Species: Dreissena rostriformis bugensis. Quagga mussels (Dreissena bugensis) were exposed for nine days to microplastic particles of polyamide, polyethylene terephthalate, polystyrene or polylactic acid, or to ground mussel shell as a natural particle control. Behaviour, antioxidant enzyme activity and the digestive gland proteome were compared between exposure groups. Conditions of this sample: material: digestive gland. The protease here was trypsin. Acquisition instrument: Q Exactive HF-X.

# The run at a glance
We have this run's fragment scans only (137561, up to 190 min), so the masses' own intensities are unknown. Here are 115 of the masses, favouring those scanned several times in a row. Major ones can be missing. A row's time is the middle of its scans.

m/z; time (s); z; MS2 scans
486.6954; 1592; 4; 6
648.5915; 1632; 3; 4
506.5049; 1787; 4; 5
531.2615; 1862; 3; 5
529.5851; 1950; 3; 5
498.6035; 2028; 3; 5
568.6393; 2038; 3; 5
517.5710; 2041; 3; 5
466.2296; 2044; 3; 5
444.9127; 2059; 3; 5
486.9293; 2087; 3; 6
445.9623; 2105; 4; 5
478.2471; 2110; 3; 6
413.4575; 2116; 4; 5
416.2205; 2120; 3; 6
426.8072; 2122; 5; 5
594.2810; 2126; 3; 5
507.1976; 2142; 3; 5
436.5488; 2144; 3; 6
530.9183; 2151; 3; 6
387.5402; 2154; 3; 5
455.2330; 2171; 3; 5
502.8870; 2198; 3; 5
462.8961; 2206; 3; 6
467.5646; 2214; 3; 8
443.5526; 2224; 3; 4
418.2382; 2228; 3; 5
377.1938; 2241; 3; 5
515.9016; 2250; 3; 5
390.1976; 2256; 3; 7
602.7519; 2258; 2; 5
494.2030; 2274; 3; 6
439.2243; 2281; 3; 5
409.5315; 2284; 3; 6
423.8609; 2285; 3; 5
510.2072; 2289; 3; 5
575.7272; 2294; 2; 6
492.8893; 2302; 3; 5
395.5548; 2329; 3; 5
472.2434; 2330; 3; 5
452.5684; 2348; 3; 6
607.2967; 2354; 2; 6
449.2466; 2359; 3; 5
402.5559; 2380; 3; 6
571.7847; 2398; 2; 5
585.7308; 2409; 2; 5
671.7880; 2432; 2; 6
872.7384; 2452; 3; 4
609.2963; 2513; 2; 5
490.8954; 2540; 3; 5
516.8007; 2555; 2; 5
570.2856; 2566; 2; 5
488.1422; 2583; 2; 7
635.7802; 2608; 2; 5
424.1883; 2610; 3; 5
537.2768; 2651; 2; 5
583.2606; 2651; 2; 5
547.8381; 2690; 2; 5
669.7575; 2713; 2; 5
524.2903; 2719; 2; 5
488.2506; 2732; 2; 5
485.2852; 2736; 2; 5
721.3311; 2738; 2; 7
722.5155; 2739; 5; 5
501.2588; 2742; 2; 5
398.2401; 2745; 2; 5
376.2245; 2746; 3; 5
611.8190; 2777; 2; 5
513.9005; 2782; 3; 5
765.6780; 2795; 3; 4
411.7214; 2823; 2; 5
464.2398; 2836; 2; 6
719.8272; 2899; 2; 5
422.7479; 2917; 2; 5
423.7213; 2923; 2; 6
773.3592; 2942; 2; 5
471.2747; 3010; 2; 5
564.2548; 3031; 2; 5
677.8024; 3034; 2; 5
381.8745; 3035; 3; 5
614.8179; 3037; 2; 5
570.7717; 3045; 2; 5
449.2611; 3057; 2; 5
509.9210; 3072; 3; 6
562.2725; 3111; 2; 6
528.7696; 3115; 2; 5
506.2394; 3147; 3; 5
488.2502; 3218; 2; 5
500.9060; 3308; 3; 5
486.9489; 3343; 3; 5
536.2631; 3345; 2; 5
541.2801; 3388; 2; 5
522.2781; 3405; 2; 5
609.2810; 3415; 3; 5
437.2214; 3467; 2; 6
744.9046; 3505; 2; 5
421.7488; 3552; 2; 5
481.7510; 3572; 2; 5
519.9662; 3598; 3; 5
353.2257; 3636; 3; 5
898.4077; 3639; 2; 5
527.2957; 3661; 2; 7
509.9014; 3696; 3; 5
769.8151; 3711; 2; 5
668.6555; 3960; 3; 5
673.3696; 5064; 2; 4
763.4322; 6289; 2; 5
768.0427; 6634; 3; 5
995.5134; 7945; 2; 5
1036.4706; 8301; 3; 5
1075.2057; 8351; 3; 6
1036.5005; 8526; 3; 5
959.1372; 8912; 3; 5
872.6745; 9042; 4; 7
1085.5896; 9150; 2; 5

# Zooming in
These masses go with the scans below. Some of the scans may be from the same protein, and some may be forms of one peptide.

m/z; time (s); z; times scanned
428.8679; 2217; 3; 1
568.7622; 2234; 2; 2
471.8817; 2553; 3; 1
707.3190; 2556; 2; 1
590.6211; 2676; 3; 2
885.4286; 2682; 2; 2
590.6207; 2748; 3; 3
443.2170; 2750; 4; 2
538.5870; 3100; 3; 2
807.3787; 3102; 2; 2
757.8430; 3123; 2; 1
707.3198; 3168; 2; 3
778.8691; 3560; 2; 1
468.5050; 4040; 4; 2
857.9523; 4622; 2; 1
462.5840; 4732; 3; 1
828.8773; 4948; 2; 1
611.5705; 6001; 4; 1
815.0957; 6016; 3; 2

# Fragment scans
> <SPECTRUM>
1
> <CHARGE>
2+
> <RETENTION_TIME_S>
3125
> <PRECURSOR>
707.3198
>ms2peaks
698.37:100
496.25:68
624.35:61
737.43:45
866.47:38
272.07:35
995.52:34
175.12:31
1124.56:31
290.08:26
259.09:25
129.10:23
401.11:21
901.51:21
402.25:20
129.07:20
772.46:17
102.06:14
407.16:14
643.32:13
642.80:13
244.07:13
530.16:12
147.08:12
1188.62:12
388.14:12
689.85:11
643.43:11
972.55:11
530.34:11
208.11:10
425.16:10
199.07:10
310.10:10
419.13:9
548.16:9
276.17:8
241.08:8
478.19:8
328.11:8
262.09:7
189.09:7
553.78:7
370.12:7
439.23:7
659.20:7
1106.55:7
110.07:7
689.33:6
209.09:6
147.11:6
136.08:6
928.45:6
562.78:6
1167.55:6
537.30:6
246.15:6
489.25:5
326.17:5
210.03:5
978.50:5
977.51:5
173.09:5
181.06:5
Rank 1: EC[+57.0215]EEEIKGYTR - 99%
Source protein: Tropomyosin (DPMN_114642, A0A9D4QRY0, Dreissena polymorpha)
Fragment ions: 102.06 [a1], 136.08 [immonium Y], 175.12 [y1], 241.08 [internal EE-H2O], 259.09 [internal EE], 262.09 [a2], 272.07 [b2-H2O], 276.17 [y2], 290.08 [b2], 370.12 [internal EEE-H2O], 388.14 [internal EEE], 401.11 [b3-H2O], 419.13 [b3], 439.23 [y3], 496.25 [y4], 530.16 [b4-H2O], 548.16 [b4], 553.78 [y9-H2O++], 562.78 [y9++], 624.35 [y5], 642.80 [y10++], 659.20 [b5-H2O], 737.43 [y6], 866.47 [y7], 977.51 [y8-H2O], 978.50 [y8-NH3], 995.52 [y8], 1106.55 [y9-H2O], 1124.56 [y9]

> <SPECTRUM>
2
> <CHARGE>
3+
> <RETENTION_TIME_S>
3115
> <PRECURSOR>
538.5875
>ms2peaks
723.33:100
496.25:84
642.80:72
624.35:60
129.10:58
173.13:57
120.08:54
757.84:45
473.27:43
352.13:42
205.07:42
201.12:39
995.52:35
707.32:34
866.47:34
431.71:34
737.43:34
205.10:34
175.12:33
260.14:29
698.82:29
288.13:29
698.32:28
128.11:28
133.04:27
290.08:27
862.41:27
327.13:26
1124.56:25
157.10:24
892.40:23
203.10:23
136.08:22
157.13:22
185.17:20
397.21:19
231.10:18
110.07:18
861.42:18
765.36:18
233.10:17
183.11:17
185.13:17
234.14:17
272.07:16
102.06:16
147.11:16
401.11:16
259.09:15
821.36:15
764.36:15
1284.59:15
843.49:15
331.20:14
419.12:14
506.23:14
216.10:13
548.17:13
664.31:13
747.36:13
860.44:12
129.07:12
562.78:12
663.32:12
Compared with scan 1, the neutral mass is about 200.12 Da heavier. Shared peaks include that scan's y4, y5, y6, y7, y8, y9, y9++ and y10++.
Rank 1: VTEC[+57.0215]EEEIKGYTR - 99%
Source protein: Tropomyosin (DPMN_114642, A0A9D4QRY0, Dreissena polymorpha)
Fragment ions: 102.06 [immonium E], 133.04 [immonium C(cam)], 136.08 [immonium Y], 173.13 [a2], 175.12 [y1], 183.11 [b2-H2O], 201.12 [b2], 401.11 [internal EC[+57.0215]E-H2O], 419.12 [internal EC[+57.0215]E], 496.25 [y4], 548.17 [internal EC[+57.0215]EE], 562.78 [y9++], 624.35 [y5], 642.80 [y10++], 698.32 [y11-H2O++], 698.82 [y11-H2O++ iso1], 707.32 [y11++], 737.43 [y6], 757.84 [y12++], 866.47 [y7], 995.52 [y8], 1124.56 [y9], 1284.59 [y10]

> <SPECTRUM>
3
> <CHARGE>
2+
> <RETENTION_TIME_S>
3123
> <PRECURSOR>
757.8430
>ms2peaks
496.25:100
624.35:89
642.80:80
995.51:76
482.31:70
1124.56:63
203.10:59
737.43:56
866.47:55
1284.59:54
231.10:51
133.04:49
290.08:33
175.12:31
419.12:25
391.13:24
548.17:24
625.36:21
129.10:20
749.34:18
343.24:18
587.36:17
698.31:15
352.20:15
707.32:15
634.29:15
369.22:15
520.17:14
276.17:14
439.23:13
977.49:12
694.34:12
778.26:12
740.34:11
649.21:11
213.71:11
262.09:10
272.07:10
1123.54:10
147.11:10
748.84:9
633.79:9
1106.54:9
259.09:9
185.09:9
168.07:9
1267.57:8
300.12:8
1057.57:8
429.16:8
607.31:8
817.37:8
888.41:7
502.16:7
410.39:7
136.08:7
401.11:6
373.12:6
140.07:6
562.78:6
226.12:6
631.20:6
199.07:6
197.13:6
Compared with scan 2, this peptide measures about 99.07 Da lighter. The peaks in common include that scan's y6, y7, y8, y9, y9++, y10, y10++ and y11++.
Rank 1: TEC[+57.0215]EEEIKGYTR - 99%
Source protein: Tropomyosin (DPMN_114642, A0A9D4QRY0, Dreissena polymorpha)
Fragment ions: 133.04 [immonium C(cam)], 136.08 [immonium Y], 175.12 [y1], 203.10 [a2], 231.10 [b2], 259.09 [internal EE], 262.09 [internal EC[+57.0215]-CO], 272.07 [internal EC[+57.0215]-H2O], 276.17 [y2], 290.08 [internal EC[+57.0215]], 369.22 [y6++], 373.12 [b3-H2O], 391.13 [b3], 401.11 [internal EC[+57.0215]E-H2O], 419.12 [internal EC[+57.0215]E], 439.23 [y3], 496.25 [y4], 502.16 [b4-H2O], 520.17 [b4], 548.17 [internal EC[+57.0215]EE], 562.78 [y9++], 607.31 [y5-NH3], 624.35 [y5], 631.20 [b5-H2O], 633.79 [y10-H2O++], 634.29 [y10-NH3++], 642.80 [y10++], 649.21 [b5], 698.31 [y11-H2O++], 707.32 [y11++], 737.43 [y6], 748.84 [p-H2O++], 749.34 [p-NH3++], 778.26 [b6], 866.47 [y7], 977.49 [y8-H2O], 995.51 [y8], 1106.54 [y9-H2O], 1124.56 [y9], 1267.57 [y10-NH3], 1284.59 [y10]

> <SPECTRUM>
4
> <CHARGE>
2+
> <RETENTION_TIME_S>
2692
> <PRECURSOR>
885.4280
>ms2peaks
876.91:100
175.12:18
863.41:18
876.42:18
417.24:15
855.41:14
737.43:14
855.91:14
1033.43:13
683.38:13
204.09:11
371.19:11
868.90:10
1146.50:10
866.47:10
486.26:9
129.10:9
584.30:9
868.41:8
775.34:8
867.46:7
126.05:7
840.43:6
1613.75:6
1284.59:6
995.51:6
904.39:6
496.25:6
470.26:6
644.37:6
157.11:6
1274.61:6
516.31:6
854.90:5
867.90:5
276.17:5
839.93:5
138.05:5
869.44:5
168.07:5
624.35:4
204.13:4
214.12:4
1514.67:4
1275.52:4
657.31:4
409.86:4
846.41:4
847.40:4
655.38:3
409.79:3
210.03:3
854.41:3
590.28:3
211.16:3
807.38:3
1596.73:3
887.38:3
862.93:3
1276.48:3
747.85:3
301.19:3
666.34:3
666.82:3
Against scan 2, this peptide measures about 156.10 Da heavier. Shared peaks include that scan's y1, y4, y5, y6, y7, y8 and y10.
Rank 1: RVTEC[+57.0215]EEEIKGYTR - 99%
Source protein: Tropomyosin (DPMN_114642, A0A9D4QRY0, Dreissena polymorpha)
Fragment ions: 157.11 [y1-H2O], 175.12 [y1], 276.17 [y2], 486.26 [b4], 496.25 [y4], 624.35 [y5], 657.31 [b11-H2O++], 737.43 [y6], 747.85 [b12++], 775.34 [b6], 807.38 [y13++], 866.47 [y7], 876.42 [p-H2O++], 876.91 [p-NH3++], 904.39 [b7], 995.51 [y8], 1033.43 [b8], 1146.50 [b9], 1274.61 [b10], 1284.59 [y10], 1514.67 [y12], 1596.73 [y13-NH3], 1613.75 [y13]

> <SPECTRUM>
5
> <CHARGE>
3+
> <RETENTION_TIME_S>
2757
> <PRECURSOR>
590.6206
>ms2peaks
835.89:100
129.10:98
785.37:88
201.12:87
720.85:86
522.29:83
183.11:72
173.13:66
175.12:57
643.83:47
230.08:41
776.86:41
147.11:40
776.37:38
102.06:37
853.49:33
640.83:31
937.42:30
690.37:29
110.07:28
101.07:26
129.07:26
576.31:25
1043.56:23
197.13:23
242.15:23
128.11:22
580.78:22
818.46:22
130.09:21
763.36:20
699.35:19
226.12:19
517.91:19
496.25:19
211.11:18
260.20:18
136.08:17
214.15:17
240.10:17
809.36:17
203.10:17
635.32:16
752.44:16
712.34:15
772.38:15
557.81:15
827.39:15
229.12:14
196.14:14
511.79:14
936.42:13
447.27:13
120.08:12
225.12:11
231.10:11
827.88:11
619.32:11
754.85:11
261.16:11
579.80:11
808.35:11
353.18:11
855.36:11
Compared with scan 2, this peptide measures about 156.10 Da heavier. The peaks in common include that scan's b2 and y1. Moved by the same mass, divided by the ion's charge: scan 2's y9++ to 640.83 (y10++ here), y10++ to 720.85 (y11++ here), y11++ to 785.37 (y12++ here), y12++ to 835.89 (y13++ here).
Rank 1: VTEC[+57.0215]EEEIKGYTRR - 99%
Source protein: Tropomyosin (DPMN_114642, A0A9D4QRY0, Dreissena polymorpha)
Fragment ions: 102.06 [immonium E], 136.08 [immonium Y], 173.13 [a2], 175.12 [y1], 183.11 [b2-H2O], 201.12 [b2], 203.10 [internal TE-CO], 231.10 [internal TE], 447.27 [y7++], 511.79 [y8++], 576.31 [y9++], 635.32 [y5-NH3], 640.83 [y10++], 712.34 [y11-NH3++], 720.85 [y11++], 776.37 [y12-H2O++], 776.86 [y12-NH3++], 785.37 [y12++], 835.89 [y13++]

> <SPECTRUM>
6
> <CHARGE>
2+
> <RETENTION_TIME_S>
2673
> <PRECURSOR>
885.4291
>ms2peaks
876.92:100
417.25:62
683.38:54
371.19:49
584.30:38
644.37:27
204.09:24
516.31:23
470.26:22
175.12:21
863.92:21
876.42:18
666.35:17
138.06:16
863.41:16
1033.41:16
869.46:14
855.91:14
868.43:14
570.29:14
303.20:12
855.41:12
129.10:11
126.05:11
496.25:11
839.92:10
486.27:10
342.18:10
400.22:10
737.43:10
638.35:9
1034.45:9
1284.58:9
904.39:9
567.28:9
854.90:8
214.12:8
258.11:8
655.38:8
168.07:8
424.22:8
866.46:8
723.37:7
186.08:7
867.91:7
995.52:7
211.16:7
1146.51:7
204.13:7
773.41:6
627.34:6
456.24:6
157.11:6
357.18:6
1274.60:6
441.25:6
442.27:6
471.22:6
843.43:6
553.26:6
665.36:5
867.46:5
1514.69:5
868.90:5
The same precursor as scan 4 and at about the same time. Shared peaks include scan 4's b10, y1, y4, y6, y7, y8, y10 and y12.
Rank 1: RVTEC[+57.0215]EEEIKGYTR - 99%
Source protein: Tropomyosin (DPMN_114642, A0A9D4QRY0, Dreissena polymorpha)
Fragment ions: 157.11 [y1-H2O], 175.12 [y1], 486.27 [b4], 496.25 [y4], 737.43 [y6], 866.46 [y7], 876.42 [p-H2O++], 876.92 [p-NH3++], 904.39 [b7], 995.52 [y8], 1033.41 [b8], 1146.51 [b9], 1274.60 [b10], 1284.58 [y10], 1514.69 [y12]

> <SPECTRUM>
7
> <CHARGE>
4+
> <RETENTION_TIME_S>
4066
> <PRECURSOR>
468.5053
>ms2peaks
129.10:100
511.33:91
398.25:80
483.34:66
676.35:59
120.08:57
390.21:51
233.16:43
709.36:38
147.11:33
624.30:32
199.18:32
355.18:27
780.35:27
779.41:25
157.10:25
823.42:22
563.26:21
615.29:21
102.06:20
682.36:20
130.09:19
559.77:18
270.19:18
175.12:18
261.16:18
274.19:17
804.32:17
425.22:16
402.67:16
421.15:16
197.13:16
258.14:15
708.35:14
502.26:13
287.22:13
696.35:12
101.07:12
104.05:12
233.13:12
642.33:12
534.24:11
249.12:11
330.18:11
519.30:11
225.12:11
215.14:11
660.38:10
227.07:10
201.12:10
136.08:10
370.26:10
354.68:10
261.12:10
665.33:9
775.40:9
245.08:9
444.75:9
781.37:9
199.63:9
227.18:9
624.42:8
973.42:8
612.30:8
Rank 1: RIQLLEDDLDRTQQK - 99%
Source protein: Tropomyosin (DPMN_114642, A0A9D4QRY0, Dreissena polymorpha)
Fragment ions: 101.07 [immonium Q], 102.06 [immonium E], 129.10 [y1-H2O], 130.09 [y1-NH3], 147.11 [y1], 199.63 [b3++], 258.14 [y2-NH3], 270.19 [b2], 370.26 [a3], 398.25 [b3], 444.75 [y7++], 483.34 [a4], 502.26 [y8++], 511.33 [b4], 559.77 [y9++], 615.29 [y10-H2O++], 624.30 [y10++], 624.42 [b5], 660.38 [y5], 775.40 [y6]

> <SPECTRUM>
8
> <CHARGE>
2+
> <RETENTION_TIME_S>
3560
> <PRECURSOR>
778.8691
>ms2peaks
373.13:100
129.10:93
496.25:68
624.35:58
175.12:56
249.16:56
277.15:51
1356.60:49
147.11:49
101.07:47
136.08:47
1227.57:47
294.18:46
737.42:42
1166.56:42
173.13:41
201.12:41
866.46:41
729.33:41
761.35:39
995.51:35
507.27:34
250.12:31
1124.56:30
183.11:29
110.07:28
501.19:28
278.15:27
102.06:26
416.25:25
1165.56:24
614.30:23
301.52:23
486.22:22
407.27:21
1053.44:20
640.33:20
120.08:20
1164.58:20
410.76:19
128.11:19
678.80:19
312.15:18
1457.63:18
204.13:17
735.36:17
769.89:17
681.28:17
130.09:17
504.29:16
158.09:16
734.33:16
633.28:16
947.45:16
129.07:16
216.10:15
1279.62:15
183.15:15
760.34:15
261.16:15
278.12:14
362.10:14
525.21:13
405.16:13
Compared with scan 2, this peptide measures about 57.02 Da lighter. Recurring here: that scan's b2, y1, y4, y5, y6, y7, y8 and y9. Moved by the same mass, divided by the ion's charge: scan 2's y10 to 1227.57, y10++ to 614.30, y11++ to 678.80, y12++ to 729.33.
Rank 1: VTECEEEIKGYTR - 99%
Source protein: Tropomyosin (DPMN_114642, A0A9D4QRY0, Dreissena polymorpha)
Fragment ions: 102.06 [immonium E], 136.08 [immonium Y], 158.09 [y1-NH3], 173.13 [a2], 175.12 [y1], 183.11 [b2-H2O], 201.12 [b2], 312.15 [b3-H2O], 362.10 [internal ECE], 496.25 [y4], 614.30 [y10++], 624.35 [y5], 678.80 [y11++], 729.33 [y12++], 737.42 [y6], 866.46 [y7], 995.51 [y8], 1124.56 [y9], 1227.57 [y10], 1356.60 [y11]

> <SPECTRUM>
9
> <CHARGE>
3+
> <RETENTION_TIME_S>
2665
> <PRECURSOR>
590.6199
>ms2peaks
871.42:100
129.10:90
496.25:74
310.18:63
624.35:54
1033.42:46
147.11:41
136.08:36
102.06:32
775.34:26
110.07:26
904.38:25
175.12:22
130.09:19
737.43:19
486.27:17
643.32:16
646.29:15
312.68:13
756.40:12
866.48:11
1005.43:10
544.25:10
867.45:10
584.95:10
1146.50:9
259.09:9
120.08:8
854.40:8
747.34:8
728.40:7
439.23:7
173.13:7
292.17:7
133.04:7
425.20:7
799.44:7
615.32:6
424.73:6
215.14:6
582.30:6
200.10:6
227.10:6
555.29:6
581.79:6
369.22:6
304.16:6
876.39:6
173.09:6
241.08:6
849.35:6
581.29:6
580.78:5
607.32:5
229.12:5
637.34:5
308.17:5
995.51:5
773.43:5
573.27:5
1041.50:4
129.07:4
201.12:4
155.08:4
The same neutral mass as scan 4, in a different charge state and at about the same time. The peaks in common include that scan's b8, b9, y1, y4, y5, y6, y7 and y8.
Rank 1: RVTEC[+57.0215]EEEIKGYTR - 99%
Source protein: Tropomyosin (DPMN_114642, A0A9D4QRY0, Dreissena polymorpha)
Fragment ions: 102.06 [immonium E], 120.08 [b2-NH3++], 133.04 [immonium C(cam)], 136.08 [immonium Y], 173.13 [internal VT-CO], 175.12 [y1], 201.12 [internal VT], 241.08 [internal EE-H2O], 259.09 [internal EE], 304.16 [y5-NH3++], 312.68 [y5++], 369.22 [y6++], 424.73 [y7-H2O++], 439.23 [y3], 486.27 [b4], 496.25 [y4], 584.95 [p-NH3+++], 607.32 [y5-NH3], 624.35 [y5], 646.29 [b5], 737.43 [y6], 747.34 [a6], 775.34 [b6], 866.48 [y7], 876.39 [a7], 904.38 [b7], 995.51 [y8], 1005.43 [a8], 1033.42 [b8], 1146.50 [b9]
Likely co-fragmented peptide: RGENSVLDYK (2+, m/z 590.80): 147.11 [y1], 310.18 [y2], 544.25 [b5], 643.32 [b6], 756.40 [b7], 871.42 [b8]

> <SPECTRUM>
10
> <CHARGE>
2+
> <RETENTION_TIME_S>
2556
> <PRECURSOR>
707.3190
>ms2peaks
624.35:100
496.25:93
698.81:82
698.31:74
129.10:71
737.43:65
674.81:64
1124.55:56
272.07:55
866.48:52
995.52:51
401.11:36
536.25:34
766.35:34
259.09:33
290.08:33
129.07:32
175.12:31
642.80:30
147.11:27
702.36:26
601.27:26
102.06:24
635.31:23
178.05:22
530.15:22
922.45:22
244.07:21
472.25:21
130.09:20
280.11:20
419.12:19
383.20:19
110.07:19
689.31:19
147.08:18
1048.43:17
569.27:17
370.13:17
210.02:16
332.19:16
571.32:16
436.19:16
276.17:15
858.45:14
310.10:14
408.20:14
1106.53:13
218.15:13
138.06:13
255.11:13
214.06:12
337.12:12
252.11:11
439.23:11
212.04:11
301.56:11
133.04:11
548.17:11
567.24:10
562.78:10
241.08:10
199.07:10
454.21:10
The same precursor as scan 1, but 9 min earlier. The peaks in common include that scan's y4, y5, y6, y7, y8, y9, y9++ and y10++.
Rank 1: EC[+57.0215]EEEIKGYTR - 99%
Source protein: Tropomyosin (DPMN_114642, A0A9D4QRY0, Dreissena polymorpha)
Fragment ions: 102.06 [a1], 133.04 [immonium C(cam)], 175.12 [y1], 241.08 [internal EE-H2O], 259.09 [internal EE], 272.07 [b2-H2O], 276.17 [y2], 290.08 [b2], 401.11 [b3-H2O], 419.12 [b3], 439.23 [y3], 496.25 [y4], 530.15 [b4-H2O], 548.17 [b4], 562.78 [y9++], 624.35 [y5], 642.80 [y10++], 698.31 [p-H2O++], 698.81 [p-NH3++], 737.43 [y6], 866.48 [y7], 995.52 [y8], 1106.53 [y9-H2O], 1124.55 [y9]

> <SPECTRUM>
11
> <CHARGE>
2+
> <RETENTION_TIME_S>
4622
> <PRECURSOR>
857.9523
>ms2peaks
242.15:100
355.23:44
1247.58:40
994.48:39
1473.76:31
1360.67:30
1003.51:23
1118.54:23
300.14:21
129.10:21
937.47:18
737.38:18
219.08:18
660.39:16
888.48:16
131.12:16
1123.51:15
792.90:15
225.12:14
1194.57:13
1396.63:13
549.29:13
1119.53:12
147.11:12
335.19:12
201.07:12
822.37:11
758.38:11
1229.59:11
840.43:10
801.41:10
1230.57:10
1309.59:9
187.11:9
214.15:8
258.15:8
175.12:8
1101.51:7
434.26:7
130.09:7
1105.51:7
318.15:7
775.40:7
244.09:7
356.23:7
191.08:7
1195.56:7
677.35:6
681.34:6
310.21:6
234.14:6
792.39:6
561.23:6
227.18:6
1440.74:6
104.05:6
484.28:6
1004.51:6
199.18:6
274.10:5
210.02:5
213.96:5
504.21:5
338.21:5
Relative to scan 7, this peptide measures about 156.10 Da lighter. The peaks in common include scan 7's y1 and y6. Shifted by that mass: that scan's b3 to 242.15 (b2 here), b4 to 355.23 (b3 here).
Rank 1: IQLLEDDLDRTQQK - 99%
Source protein: Tropomyosin (DPMN_114642, A0A9D4QRY0, Dreissena polymorpha)
Fragment ions: 129.10 [y1-H2O], 130.09 [y1-NH3], 147.11 [y1], 199.18 [internal LL-CO], 214.15 [a2], 225.12 [b2-NH3], 227.18 [internal LL], 242.15 [b2], 258.15 [y2-NH3], 338.21 [b3-NH3], 355.23 [b3], 737.38 [y12++], 758.38 [y6-NH3], 775.40 [y6], 792.39 [y13-H2O++], 792.90 [y13-NH3++], 801.41 [y13++], 888.48 [y7], 1003.51 [y8], 1101.51 [y9-NH3], 1118.54 [y9], 1247.58 [y10], 1360.67 [y11], 1440.74 [b12], 1473.76 [y12]

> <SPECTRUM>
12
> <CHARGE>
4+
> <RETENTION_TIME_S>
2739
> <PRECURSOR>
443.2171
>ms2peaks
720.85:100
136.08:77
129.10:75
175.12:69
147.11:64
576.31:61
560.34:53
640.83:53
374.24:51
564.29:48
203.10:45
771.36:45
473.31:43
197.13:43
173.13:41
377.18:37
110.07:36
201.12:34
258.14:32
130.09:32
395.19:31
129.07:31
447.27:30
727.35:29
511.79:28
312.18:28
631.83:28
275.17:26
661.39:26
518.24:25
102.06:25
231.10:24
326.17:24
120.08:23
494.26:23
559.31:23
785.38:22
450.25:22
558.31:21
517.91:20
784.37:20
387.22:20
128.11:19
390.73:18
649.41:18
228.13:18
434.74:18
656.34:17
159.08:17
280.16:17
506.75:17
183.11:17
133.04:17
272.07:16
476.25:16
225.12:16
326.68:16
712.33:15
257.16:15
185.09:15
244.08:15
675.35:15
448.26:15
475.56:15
The same neutral mass as scan 5, at another charge and at about the same time. The peaks in common include that scan's b2, y1, y7++, y8++, y9++, y10++, y11++ and y12++.
Rank 1: VTEC[+57.0215]EEEIKGYTRR - 99%
Source protein: Tropomyosin (DPMN_114642, A0A9D4QRY0, Dreissena polymorpha)
Fragment ions: 102.06 [immonium E], 133.04 [immonium C(cam)], 136.08 [immonium Y], 173.13 [a2], 175.12 [y1], 183.11 [b2-H2O], 201.12 [b2], 326.68 [y5++], 390.73 [y6++], 447.27 [y7++], 511.79 [y8++], 576.31 [y9++], 631.83 [y10-H2O++], 640.83 [y10++], 712.33 [y11-NH3++], 720.85 [y11++], 785.38 [y12++]

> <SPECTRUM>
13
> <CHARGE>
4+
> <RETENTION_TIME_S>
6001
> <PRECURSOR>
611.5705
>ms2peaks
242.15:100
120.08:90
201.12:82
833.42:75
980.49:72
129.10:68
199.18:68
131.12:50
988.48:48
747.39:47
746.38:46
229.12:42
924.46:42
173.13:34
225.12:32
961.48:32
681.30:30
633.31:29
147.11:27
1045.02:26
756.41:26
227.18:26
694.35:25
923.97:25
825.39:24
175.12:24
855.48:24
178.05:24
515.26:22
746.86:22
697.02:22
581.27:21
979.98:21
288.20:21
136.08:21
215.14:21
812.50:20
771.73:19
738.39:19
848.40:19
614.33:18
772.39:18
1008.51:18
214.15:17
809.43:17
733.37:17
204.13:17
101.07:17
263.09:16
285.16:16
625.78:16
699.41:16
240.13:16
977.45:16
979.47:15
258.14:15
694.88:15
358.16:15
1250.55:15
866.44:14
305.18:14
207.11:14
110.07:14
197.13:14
Rank 1: IQLLEDDLDRTQQKLEEATGK - 99%
Source protein: Tropomyosin (DPMN_114642, A0A9D4QRY0, Dreissena polymorpha)
Fragment ions: 101.07 [immonium Q], 129.10 [y1-H2O], 147.11 [y1], 204.13 [y2], 214.15 [a2], 225.12 [b2-NH3], 242.15 [b2], 305.18 [y3], 358.16 [internal LED], 694.88 [y12++], 697.02 [y18+++], 747.39 [y7], 866.44 [y15++], 923.97 [y16++], 979.47 [y17-H2O++], 979.98 [y17-NH3++], 988.48 [y17++], 1045.02 [y18++]

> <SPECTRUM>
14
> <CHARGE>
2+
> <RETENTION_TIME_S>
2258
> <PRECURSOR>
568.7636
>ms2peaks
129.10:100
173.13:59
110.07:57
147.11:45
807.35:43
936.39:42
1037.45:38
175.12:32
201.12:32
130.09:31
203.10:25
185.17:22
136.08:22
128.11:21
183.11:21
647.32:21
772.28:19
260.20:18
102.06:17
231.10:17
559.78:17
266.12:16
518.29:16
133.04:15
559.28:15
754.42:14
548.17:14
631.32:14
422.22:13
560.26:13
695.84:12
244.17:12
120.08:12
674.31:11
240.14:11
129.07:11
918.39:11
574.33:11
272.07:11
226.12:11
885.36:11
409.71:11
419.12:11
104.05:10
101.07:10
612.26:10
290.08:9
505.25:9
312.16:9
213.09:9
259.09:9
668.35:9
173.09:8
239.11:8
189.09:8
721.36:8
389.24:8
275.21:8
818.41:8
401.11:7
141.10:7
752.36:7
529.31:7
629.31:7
Against scan 8, this peptide measures about 420.21 Da lighter. Shared peaks include that scan's b2. Shifted by that mass: that scan's y10 to 807.35 (y6 here), y11 to 936.39 (y7 here).
Rank 1: VTEC[+57.0215]EEEIK - 90%
Source protein: Tropomyosin (DPMN_114642, A0A9D4QRY0, Dreissena polymorpha)
Fragment ions: 102.06 [immonium E], 129.10 [y1-H2O], 130.09 [y1-NH3], 133.04 [immonium C(cam)], 147.11 [y1], 173.13 [a2], 183.11 [b2-H2O], 201.12 [b2], 260.20 [y2], 312.16 [b3-H2O], 389.24 [y3], 401.11 [internal EC[+57.0215]E-H2O], 419.12 [internal EC[+57.0215]E], 518.29 [y4], 548.17 [internal EC[+57.0215]EE], 560.26 [p-NH3++], 629.31 [y5-H2O], 647.32 [y5], 807.35 [y6], 918.39 [y7-H2O], 936.39 [y7], 1037.45 [y8]

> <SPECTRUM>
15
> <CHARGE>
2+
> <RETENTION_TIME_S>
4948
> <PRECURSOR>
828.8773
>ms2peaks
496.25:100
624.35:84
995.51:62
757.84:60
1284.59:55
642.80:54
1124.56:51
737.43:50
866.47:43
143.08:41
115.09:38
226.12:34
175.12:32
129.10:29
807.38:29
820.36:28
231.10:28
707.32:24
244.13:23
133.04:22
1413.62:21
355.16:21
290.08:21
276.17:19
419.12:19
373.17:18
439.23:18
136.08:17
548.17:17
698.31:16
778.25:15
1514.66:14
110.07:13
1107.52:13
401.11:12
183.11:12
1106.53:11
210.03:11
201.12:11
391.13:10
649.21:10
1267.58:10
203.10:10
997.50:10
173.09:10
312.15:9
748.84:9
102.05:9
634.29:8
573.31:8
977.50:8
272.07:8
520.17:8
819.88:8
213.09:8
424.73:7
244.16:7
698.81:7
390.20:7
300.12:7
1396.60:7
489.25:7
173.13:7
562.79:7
Against scan 2, this peptide measures about 43.00 Da heavier. The peaks in common include that scan's y7, y8, y9, y9++, y10, y10++, y11++ and y12++. Shifted by that mass: that scan's b2 to 244.13.
Rank 1: [+43.0058]-VTEC[+57.0215]EEEIKGYTR - 90%
Source protein: Tropomyosin (DPMN_114642, A0A9D4QRY0, Dreissena polymorpha)
Fragment ions: 102.05 [immonium E], 115.09 [a1], 133.04 [immonium C(cam)], 136.08 [immonium Y], 143.08 [b1], 175.12 [y1], 203.10 [internal TE-CO], 213.09 [internal TE-H2O], 226.12 [b2-H2O], 231.10 [internal TE], 244.13 [b2], 272.07 [internal EC[+57.0215]-H2O], 276.17 [y2], 290.08 [internal EC[+57.0215]], 355.16 [b3-H2O], 373.17 [b3], 391.13 [internal TEC[+57.0215]], 401.11 [internal EC[+57.0215]E-H2O], 419.12 [internal EC[+57.0215]E], 424.73 [y7-H2O++], 439.23 [y3], 489.25 [y8-H2O++], 496.25 [y4], 520.17 [internal TEC[+57.0215]E], 548.17 [internal EC[+57.0215]EE], 562.79 [y9++], 624.35 [y5], 642.80 [y10++], 698.31 [y11-H2O++], 698.81 [y11-NH3++], 707.32 [y11++], 737.43 [y6], 748.84 [y12-H2O++], 757.84 [y12++], 819.88 [p-H2O++], 820.36 [p-NH3++], 866.47 [y7], 977.50 [y8-H2O], 995.51 [y8], 1106.53 [y9-H2O], 1107.52 [y9-NH3], 1124.56 [y9], 1284.59 [y10], 1396.60 [y11-NH3], 1413.62 [y11], 1514.66 [y12]

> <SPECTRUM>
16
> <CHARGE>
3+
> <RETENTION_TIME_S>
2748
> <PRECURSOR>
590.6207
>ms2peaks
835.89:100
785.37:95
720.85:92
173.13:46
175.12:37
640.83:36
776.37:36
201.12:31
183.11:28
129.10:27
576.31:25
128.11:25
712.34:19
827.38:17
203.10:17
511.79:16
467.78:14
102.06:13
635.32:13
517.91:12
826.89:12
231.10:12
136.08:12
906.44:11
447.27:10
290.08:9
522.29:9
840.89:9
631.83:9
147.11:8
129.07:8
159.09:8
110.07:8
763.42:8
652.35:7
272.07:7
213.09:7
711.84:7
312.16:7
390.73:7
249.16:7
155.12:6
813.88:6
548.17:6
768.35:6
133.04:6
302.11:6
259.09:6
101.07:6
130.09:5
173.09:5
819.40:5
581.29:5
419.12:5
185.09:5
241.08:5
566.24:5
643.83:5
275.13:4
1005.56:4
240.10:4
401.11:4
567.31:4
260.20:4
The same precursor as scan 5 and at about the same time. Shared peaks include that scan's y1, y7++, y8++, y9++, y10++, y11++, y12++ and y13++.
Rank 1: VTEC[+57.0215]EEEIKGYTRR - 99%
Source protein: Tropomyosin (DPMN_114642, A0A9D4QRY0, Dreissena polymorpha)
Fragment ions: 102.06 [immonium E], 133.04 [immonium C(cam)], 136.08 [immonium Y], 173.13 [a2], 175.12 [y1], 183.11 [b2-H2O], 201.12 [b2], 203.10 [internal TE-CO], 213.09 [internal TE-H2O], 231.10 [internal TE], 241.08 [internal EE-H2O], 259.09 [internal EE], 272.07 [internal EC[+57.0215]-H2O], 290.08 [internal EC[+57.0215]], 312.16 [b3-H2O], 390.73 [y6++], 401.11 [internal EC[+57.0215]E-H2O], 419.12 [internal EC[+57.0215]E], 447.27 [y7++], 511.79 [y8++], 548.17 [internal EC[+57.0215]EE], 567.31 [y9-H2O++], 576.31 [y9++], 631.83 [y10-H2O++], 635.32 [y5-NH3], 640.83 [y10++], 652.35 [y5], 711.84 [y11-H2O++], 712.34 [y11-NH3++], 720.85 [y11++], 763.42 [y6-NH3], 776.37 [y12-H2O++], 785.37 [y12++], 826.89 [y13-H2O++], 827.38 [y13-NH3++], 835.89 [y13++], 1005.56 [y8-NH3]

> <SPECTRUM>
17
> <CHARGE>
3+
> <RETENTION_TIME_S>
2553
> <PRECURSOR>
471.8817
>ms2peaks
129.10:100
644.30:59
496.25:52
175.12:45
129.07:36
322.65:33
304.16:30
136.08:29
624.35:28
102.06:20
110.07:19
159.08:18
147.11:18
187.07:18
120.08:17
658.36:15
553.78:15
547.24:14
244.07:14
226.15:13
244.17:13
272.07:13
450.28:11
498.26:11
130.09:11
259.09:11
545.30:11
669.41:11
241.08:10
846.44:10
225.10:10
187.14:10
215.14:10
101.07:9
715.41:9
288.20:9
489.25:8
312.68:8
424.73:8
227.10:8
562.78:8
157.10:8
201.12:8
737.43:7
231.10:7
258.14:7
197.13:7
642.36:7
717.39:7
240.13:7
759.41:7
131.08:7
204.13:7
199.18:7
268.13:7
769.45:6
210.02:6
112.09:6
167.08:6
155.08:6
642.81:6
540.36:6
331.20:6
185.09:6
The same neutral mass as scan 10, at another charge and at about the same time. Recurring here: that scan's y1, y4, y5, y6 and y9++.
Rank 1: EC[+57.0215]EEEIKGYTR - 99%
Source protein: Tropomyosin (DPMN_114642, A0A9D4QRY0, Dreissena polymorpha)
Fragment ions: 102.06 [a1], 112.09 [immonium R-NH3], 136.08 [immonium Y], 175.12 [y1], 272.07 [b2-H2O], 304.16 [y5-NH3++], 312.68 [y5++], 424.73 [y7-H2O++], 489.25 [y8-H2O++], 496.25 [y4], 498.26 [y8++], 553.78 [y9-H2O++], 562.78 [y9++], 624.35 [y5], 737.43 [y6]

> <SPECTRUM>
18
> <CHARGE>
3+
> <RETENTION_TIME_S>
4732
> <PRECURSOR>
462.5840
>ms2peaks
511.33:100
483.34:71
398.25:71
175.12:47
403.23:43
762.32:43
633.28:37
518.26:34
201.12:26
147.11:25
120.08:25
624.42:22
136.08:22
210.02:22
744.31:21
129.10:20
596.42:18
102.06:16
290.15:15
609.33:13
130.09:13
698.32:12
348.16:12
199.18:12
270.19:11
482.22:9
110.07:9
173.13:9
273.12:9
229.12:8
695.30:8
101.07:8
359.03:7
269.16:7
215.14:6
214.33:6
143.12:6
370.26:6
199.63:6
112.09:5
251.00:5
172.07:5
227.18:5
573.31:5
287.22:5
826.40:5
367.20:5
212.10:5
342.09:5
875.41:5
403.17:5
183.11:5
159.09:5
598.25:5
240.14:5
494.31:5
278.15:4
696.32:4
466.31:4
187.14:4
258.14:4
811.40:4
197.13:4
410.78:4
Against scan 7, the neutral mass is about 485.26 Da lighter. The peaks in common include that scan's b2, b3, b3++, b4 and b5. Shifted by that mass: that scan's y5 to 175.12 (y1 here), y6 to 290.15 (y2 here).
Rank 1: RIQLLEDDLDR - 99%
Source protein: Tropomyosin (DPMN_114642, A0A9D4QRY0, Dreissena polymorpha)
Fragment ions: 101.07 [immonium Q], 102.06 [immonium E], 112.09 [immonium R-NH3], 175.12 [y1], 199.18 [internal LL-CO], 199.63 [b3++], 201.12 [internal DL-CO], 227.18 [internal LL], 229.12 [internal DL], 270.19 [b2], 273.12 [y2-NH3], 290.15 [y2], 370.26 [a3], 398.25 [b3], 403.23 [y3], 483.34 [a4], 494.31 [b4-NH3], 511.33 [b4], 518.26 [y4], 596.42 [a5], 624.42 [b5], 633.28 [y5], 744.31 [y6-H2O], 762.32 [y6], 875.41 [y7]

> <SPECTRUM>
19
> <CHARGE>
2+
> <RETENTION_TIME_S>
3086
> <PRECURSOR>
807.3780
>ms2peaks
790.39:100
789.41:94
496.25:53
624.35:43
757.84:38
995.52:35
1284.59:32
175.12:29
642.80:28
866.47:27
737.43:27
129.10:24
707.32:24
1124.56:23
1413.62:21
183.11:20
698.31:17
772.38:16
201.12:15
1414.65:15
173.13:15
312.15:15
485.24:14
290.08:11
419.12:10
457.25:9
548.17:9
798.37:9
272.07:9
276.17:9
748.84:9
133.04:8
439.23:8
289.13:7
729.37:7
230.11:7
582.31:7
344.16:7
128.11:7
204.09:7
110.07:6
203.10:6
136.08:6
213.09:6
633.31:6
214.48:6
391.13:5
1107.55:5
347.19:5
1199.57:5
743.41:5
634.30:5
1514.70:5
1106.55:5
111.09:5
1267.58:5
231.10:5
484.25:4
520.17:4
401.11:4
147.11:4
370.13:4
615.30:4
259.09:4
Same neutral mass as scan 2, at another charge and at about the same time. Recurring here: that scan's y6, y7, y8, y9, y10, y10++, y11++ and y12++.
Rank 1: VTEC[+57.0215]EEEIKGYTR - 99%
Source protein: Tropomyosin (DPMN_114642, A0A9D4QRY0, Dreissena polymorpha)
Fragment ions: 133.04 [immonium C(cam)], 136.08 [immonium Y], 173.13 [a2], 175.12 [y1], 183.11 [b2-H2O], 201.12 [b2], 203.10 [internal TE-CO], 213.09 [internal TE-H2O], 231.10 [internal TE], 259.09 [internal EE], 272.07 [internal EC[+57.0215]-H2O], 276.17 [y2], 290.08 [internal EC[+57.0215]], 312.15 [b3-H2O], 391.13 [internal TEC[+57.0215]], 401.11 [internal EC[+57.0215]E-H2O], 419.12 [internal EC[+57.0215]E], 439.23 [y3], 496.25 [y4], 520.17 [internal TEC[+57.0215]E], 548.17 [internal EC[+57.0215]EE], 624.35 [y5], 642.80 [y10++], 698.31 [y11-H2O++], 707.32 [y11++], 737.43 [y6], 748.84 [y12-H2O++], 757.84 [y12++], 798.37 [p-H2O++], 866.47 [y7], 995.52 [y8], 1106.55 [y9-H2O], 1107.55 [y9-H2O iso1], 1124.56 [y9], 1284.59 [y10], 1413.62 [y11]

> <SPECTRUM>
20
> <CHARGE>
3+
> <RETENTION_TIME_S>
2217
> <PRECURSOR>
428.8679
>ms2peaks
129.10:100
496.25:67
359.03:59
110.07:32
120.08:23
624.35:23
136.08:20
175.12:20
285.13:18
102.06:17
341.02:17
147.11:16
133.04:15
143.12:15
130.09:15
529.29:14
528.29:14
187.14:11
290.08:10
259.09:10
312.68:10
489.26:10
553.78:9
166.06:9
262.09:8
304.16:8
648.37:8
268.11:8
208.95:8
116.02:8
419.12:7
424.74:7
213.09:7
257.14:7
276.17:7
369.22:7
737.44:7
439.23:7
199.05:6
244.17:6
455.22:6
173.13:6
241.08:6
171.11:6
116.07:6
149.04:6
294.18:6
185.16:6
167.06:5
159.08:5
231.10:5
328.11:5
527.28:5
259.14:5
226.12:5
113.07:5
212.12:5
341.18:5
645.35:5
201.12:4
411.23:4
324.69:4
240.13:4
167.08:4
Compared with scan 17, the neutral mass is about 129.04 Da lighter. The peaks in common include scan 17's y1, y4, y5, y5++ and y6.
Rank 1: C[+57.0215]EEEIKGYTR - 99%
Source protein: Tropomyosin (DPMN_114642, A0A9D4QRY0, Dreissena polymorpha)
Fragment ions: 102.06 [immonium E], 133.04 [a1], 136.08 [immonium Y], 175.12 [y1], 259.14 [y2-NH3], 262.09 [a2], 276.17 [y2], 290.08 [b2], 304.16 [y5-NH3++], 312.68 [y5++], 369.22 [y6++], 419.12 [b3], 424.74 [y7-H2O++], 439.23 [y3], 489.26 [y8-H2O++], 496.25 [y4], 553.78 [y9-H2O++], 624.35 [y5], 737.44 [y6]

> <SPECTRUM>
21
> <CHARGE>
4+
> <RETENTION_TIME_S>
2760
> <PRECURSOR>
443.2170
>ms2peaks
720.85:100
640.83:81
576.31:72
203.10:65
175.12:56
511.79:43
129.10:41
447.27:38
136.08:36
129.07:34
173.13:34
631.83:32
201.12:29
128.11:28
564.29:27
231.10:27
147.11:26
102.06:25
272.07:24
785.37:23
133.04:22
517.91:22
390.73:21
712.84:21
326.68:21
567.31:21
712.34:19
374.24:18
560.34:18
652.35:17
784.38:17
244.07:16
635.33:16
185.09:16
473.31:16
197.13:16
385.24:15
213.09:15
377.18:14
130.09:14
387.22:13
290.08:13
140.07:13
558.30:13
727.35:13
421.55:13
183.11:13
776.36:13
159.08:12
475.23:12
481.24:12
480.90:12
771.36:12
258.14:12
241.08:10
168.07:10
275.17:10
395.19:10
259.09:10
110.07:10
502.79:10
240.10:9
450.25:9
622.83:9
The same precursor as scan 12 and at about the same time. Recurring here: that scan's y5++, y6++, y7++, y8++, y9++, y10++, y11++ and y12++.
Rank 1: VTEC[+57.0215]EEEIKGYTRR - 99%
Source protein: Tropomyosin (DPMN_114642, A0A9D4QRY0, Dreissena polymorpha)
Fragment ions: 102.06 [immonium E], 133.04 [immonium C(cam)], 136.08 [immonium Y], 173.13 [a2], 175.12 [y1], 183.11 [b2-H2O], 201.12 [b2], 203.10 [internal TE-CO], 213.09 [internal TE-H2O], 231.10 [internal TE], 241.08 [internal EE-H2O], 259.09 [internal EE], 272.07 [internal EC[+57.0215]-H2O], 290.08 [internal EC[+57.0215]], 326.68 [y5++], 390.73 [y6++], 447.27 [y7++], 480.90 [y11+++], 481.24 [y11+++ iso1], 502.79 [y8-H2O++], 511.79 [y8++], 567.31 [y9-H2O++], 576.31 [y9++], 631.83 [y10-H2O++], 635.33 [y5-NH3], 640.83 [y10++], 652.35 [y5], 712.34 [y11-NH3++], 712.84 [y11-NH3++ iso1], 720.85 [y11++], 776.36 [y12-H2O++], 785.37 [y12++]

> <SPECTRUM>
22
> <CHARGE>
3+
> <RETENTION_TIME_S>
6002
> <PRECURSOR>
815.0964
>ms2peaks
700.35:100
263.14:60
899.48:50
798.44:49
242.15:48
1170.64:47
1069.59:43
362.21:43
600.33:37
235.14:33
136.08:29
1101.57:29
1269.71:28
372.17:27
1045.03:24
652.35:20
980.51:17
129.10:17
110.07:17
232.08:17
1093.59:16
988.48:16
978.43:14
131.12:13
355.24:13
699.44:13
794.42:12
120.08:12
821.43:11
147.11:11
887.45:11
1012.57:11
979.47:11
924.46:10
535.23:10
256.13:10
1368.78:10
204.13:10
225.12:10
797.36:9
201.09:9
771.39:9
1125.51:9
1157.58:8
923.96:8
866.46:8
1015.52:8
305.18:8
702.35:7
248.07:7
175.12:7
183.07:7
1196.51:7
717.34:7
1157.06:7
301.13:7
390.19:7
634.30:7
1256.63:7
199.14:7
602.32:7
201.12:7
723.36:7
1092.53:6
The same neutral mass as scan 13, in a different charge state and at about the same time. The peaks in common include scan 13's b2, y1, y2, y3, y15++, y16++, y17++ and y18++.
Rank 1: IQLLEDDLDRTQQKLEEATGK - 90%
Source protein: Tropomyosin (DPMN_114642, A0A9D4QRY0, Dreissena polymorpha)
Fragment ions: 129.10 [y1-H2O], 147.11 [y1], 204.13 [y2], 225.12 [b2-NH3], 242.15 [b2], 305.18 [y3], 355.24 [b3], 634.30 [y6], 866.46 [y15++], 923.96 [y16++], 924.46 [y16++ iso1], 979.47 [y17-H2O++], 988.48 [y17++], 1045.03 [y18++], 1101.57 [y19++]
Likely co-fragmented peptide: YVVVTGITPTPLGEGK (2+, m/z 815.96): 263.14 [b2], 362.21 [b3], 600.33 [y6], 798.44 [y8], 899.48 [y9], 1012.57 [y10], 1069.59 [y11], 1170.64 [y12], 1269.71 [y13], 1368.78 [y14]

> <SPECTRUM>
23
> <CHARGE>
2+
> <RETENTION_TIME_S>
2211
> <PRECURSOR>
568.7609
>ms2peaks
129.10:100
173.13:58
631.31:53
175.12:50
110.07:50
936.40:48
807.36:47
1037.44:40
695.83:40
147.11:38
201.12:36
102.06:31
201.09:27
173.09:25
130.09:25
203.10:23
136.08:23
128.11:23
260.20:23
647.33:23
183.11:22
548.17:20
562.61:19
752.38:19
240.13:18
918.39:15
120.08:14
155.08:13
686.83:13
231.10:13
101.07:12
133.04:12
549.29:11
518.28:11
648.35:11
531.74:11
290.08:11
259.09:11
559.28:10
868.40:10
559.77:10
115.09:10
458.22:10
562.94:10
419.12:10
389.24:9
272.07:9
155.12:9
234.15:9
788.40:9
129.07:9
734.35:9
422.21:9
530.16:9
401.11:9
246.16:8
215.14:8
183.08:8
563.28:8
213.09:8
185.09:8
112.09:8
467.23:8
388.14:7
Same precursor as scan 14. The peaks in common include scan 14's y1, y2, y3, y4, y5, y6, y7 and y8.
Rank 1: VTEC[+57.0215]EEEIK - 99%
Source protein: Tropomyosin (DPMN_114642, A0A9D4QRY0, Dreissena polymorpha)
Fragment ions: 102.06 [immonium E], 129.10 [y1-H2O], 130.09 [y1-NH3], 133.04 [immonium C(cam)], 147.11 [y1], 173.13 [a2], 183.11 [b2-H2O], 201.12 [b2], 260.20 [y2], 388.14 [internal EEE], 389.24 [y3], 401.11 [internal EC[+57.0215]E-H2O], 419.12 [internal EC[+57.0215]E], 518.28 [y4], 548.17 [internal EC[+57.0215]EE], 647.33 [y5], 807.36 [y6], 918.39 [y7-H2O], 936.40 [y7], 1037.44 [y8]

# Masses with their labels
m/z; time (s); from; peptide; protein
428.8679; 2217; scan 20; C[+57.0215]EEEIKGYTR; Tropomyosin (A0A9D4QRY0)
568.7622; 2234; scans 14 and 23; VTEC[+57.0215]EEEIK; Tropomyosin (A0A9D4QRY0)
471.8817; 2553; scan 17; EC[+57.0215]EEEIKGYTR; Tropomyosin (A0A9D4QRY0)
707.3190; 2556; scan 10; EC[+57.0215]EEEIKGYTR; Tropomyosin (A0A9D4QRY0)
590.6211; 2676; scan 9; RVTEC[+57.0215]EEEIKGYTR; Tropomyosin (A0A9D4QRY0)
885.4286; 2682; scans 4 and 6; RVTEC[+57.0215]EEEIKGYTR; Tropomyosin (A0A9D4QRY0)
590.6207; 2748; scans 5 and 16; VTEC[+57.0215]EEEIKGYTRR; Tropomyosin (A0A9D4QRY0)
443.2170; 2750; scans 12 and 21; VTEC[+57.0215]EEEIKGYTRR; Tropomyosin (A0A9D4QRY0)
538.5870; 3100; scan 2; VTEC[+57.0215]EEEIKGYTR; Tropomyosin (A0A9D4QRY0)
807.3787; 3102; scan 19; VTEC[+57.0215]EEEIKGYTR; Tropomyosin (A0A9D4QRY0)
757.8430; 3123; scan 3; TEC[+57.0215]EEEIKGYTR; Tropomyosin (A0A9D4QRY0)
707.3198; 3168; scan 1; EC[+57.0215]EEEIKGYTR; Tropomyosin (A0A9D4QRY0)
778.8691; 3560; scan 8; VTECEEEIKGYTR; Tropomyosin (A0A9D4QRY0)
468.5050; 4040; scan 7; RIQLLEDDLDRTQQK; Tropomyosin (A0A9D4QRY0)
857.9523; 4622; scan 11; IQLLEDDLDRTQQK; Tropomyosin (A0A9D4QRY0)
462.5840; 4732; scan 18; RIQLLEDDLDR; Tropomyosin (A0A9D4QRY0)
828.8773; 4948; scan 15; [+43.0058]-VTEC[+57.0215]EEEIKGYTR; Tropomyosin (A0A9D4QRY0)
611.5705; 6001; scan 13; IQLLEDDLDRTQQKLEEATGK; Tropomyosin (A0A9D4QRY0)
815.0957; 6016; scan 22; IQLLEDDLDRTQQKLEEATGK; Tropomyosin (A0A9D4QRY0)

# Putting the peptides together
- Scans 1, 2, 3, 4, 5, 6, 7, 8, 9, 10, 11, 12, 13, 14, 15, 16, 17, 18, 19, 20, 21, 22 and 23: 11 peptides of Tropomyosin (DPMN_114642, A0A9D4QRY0, Dreissena polymorpha). These scans cover residues 77-112 of its 284 residues.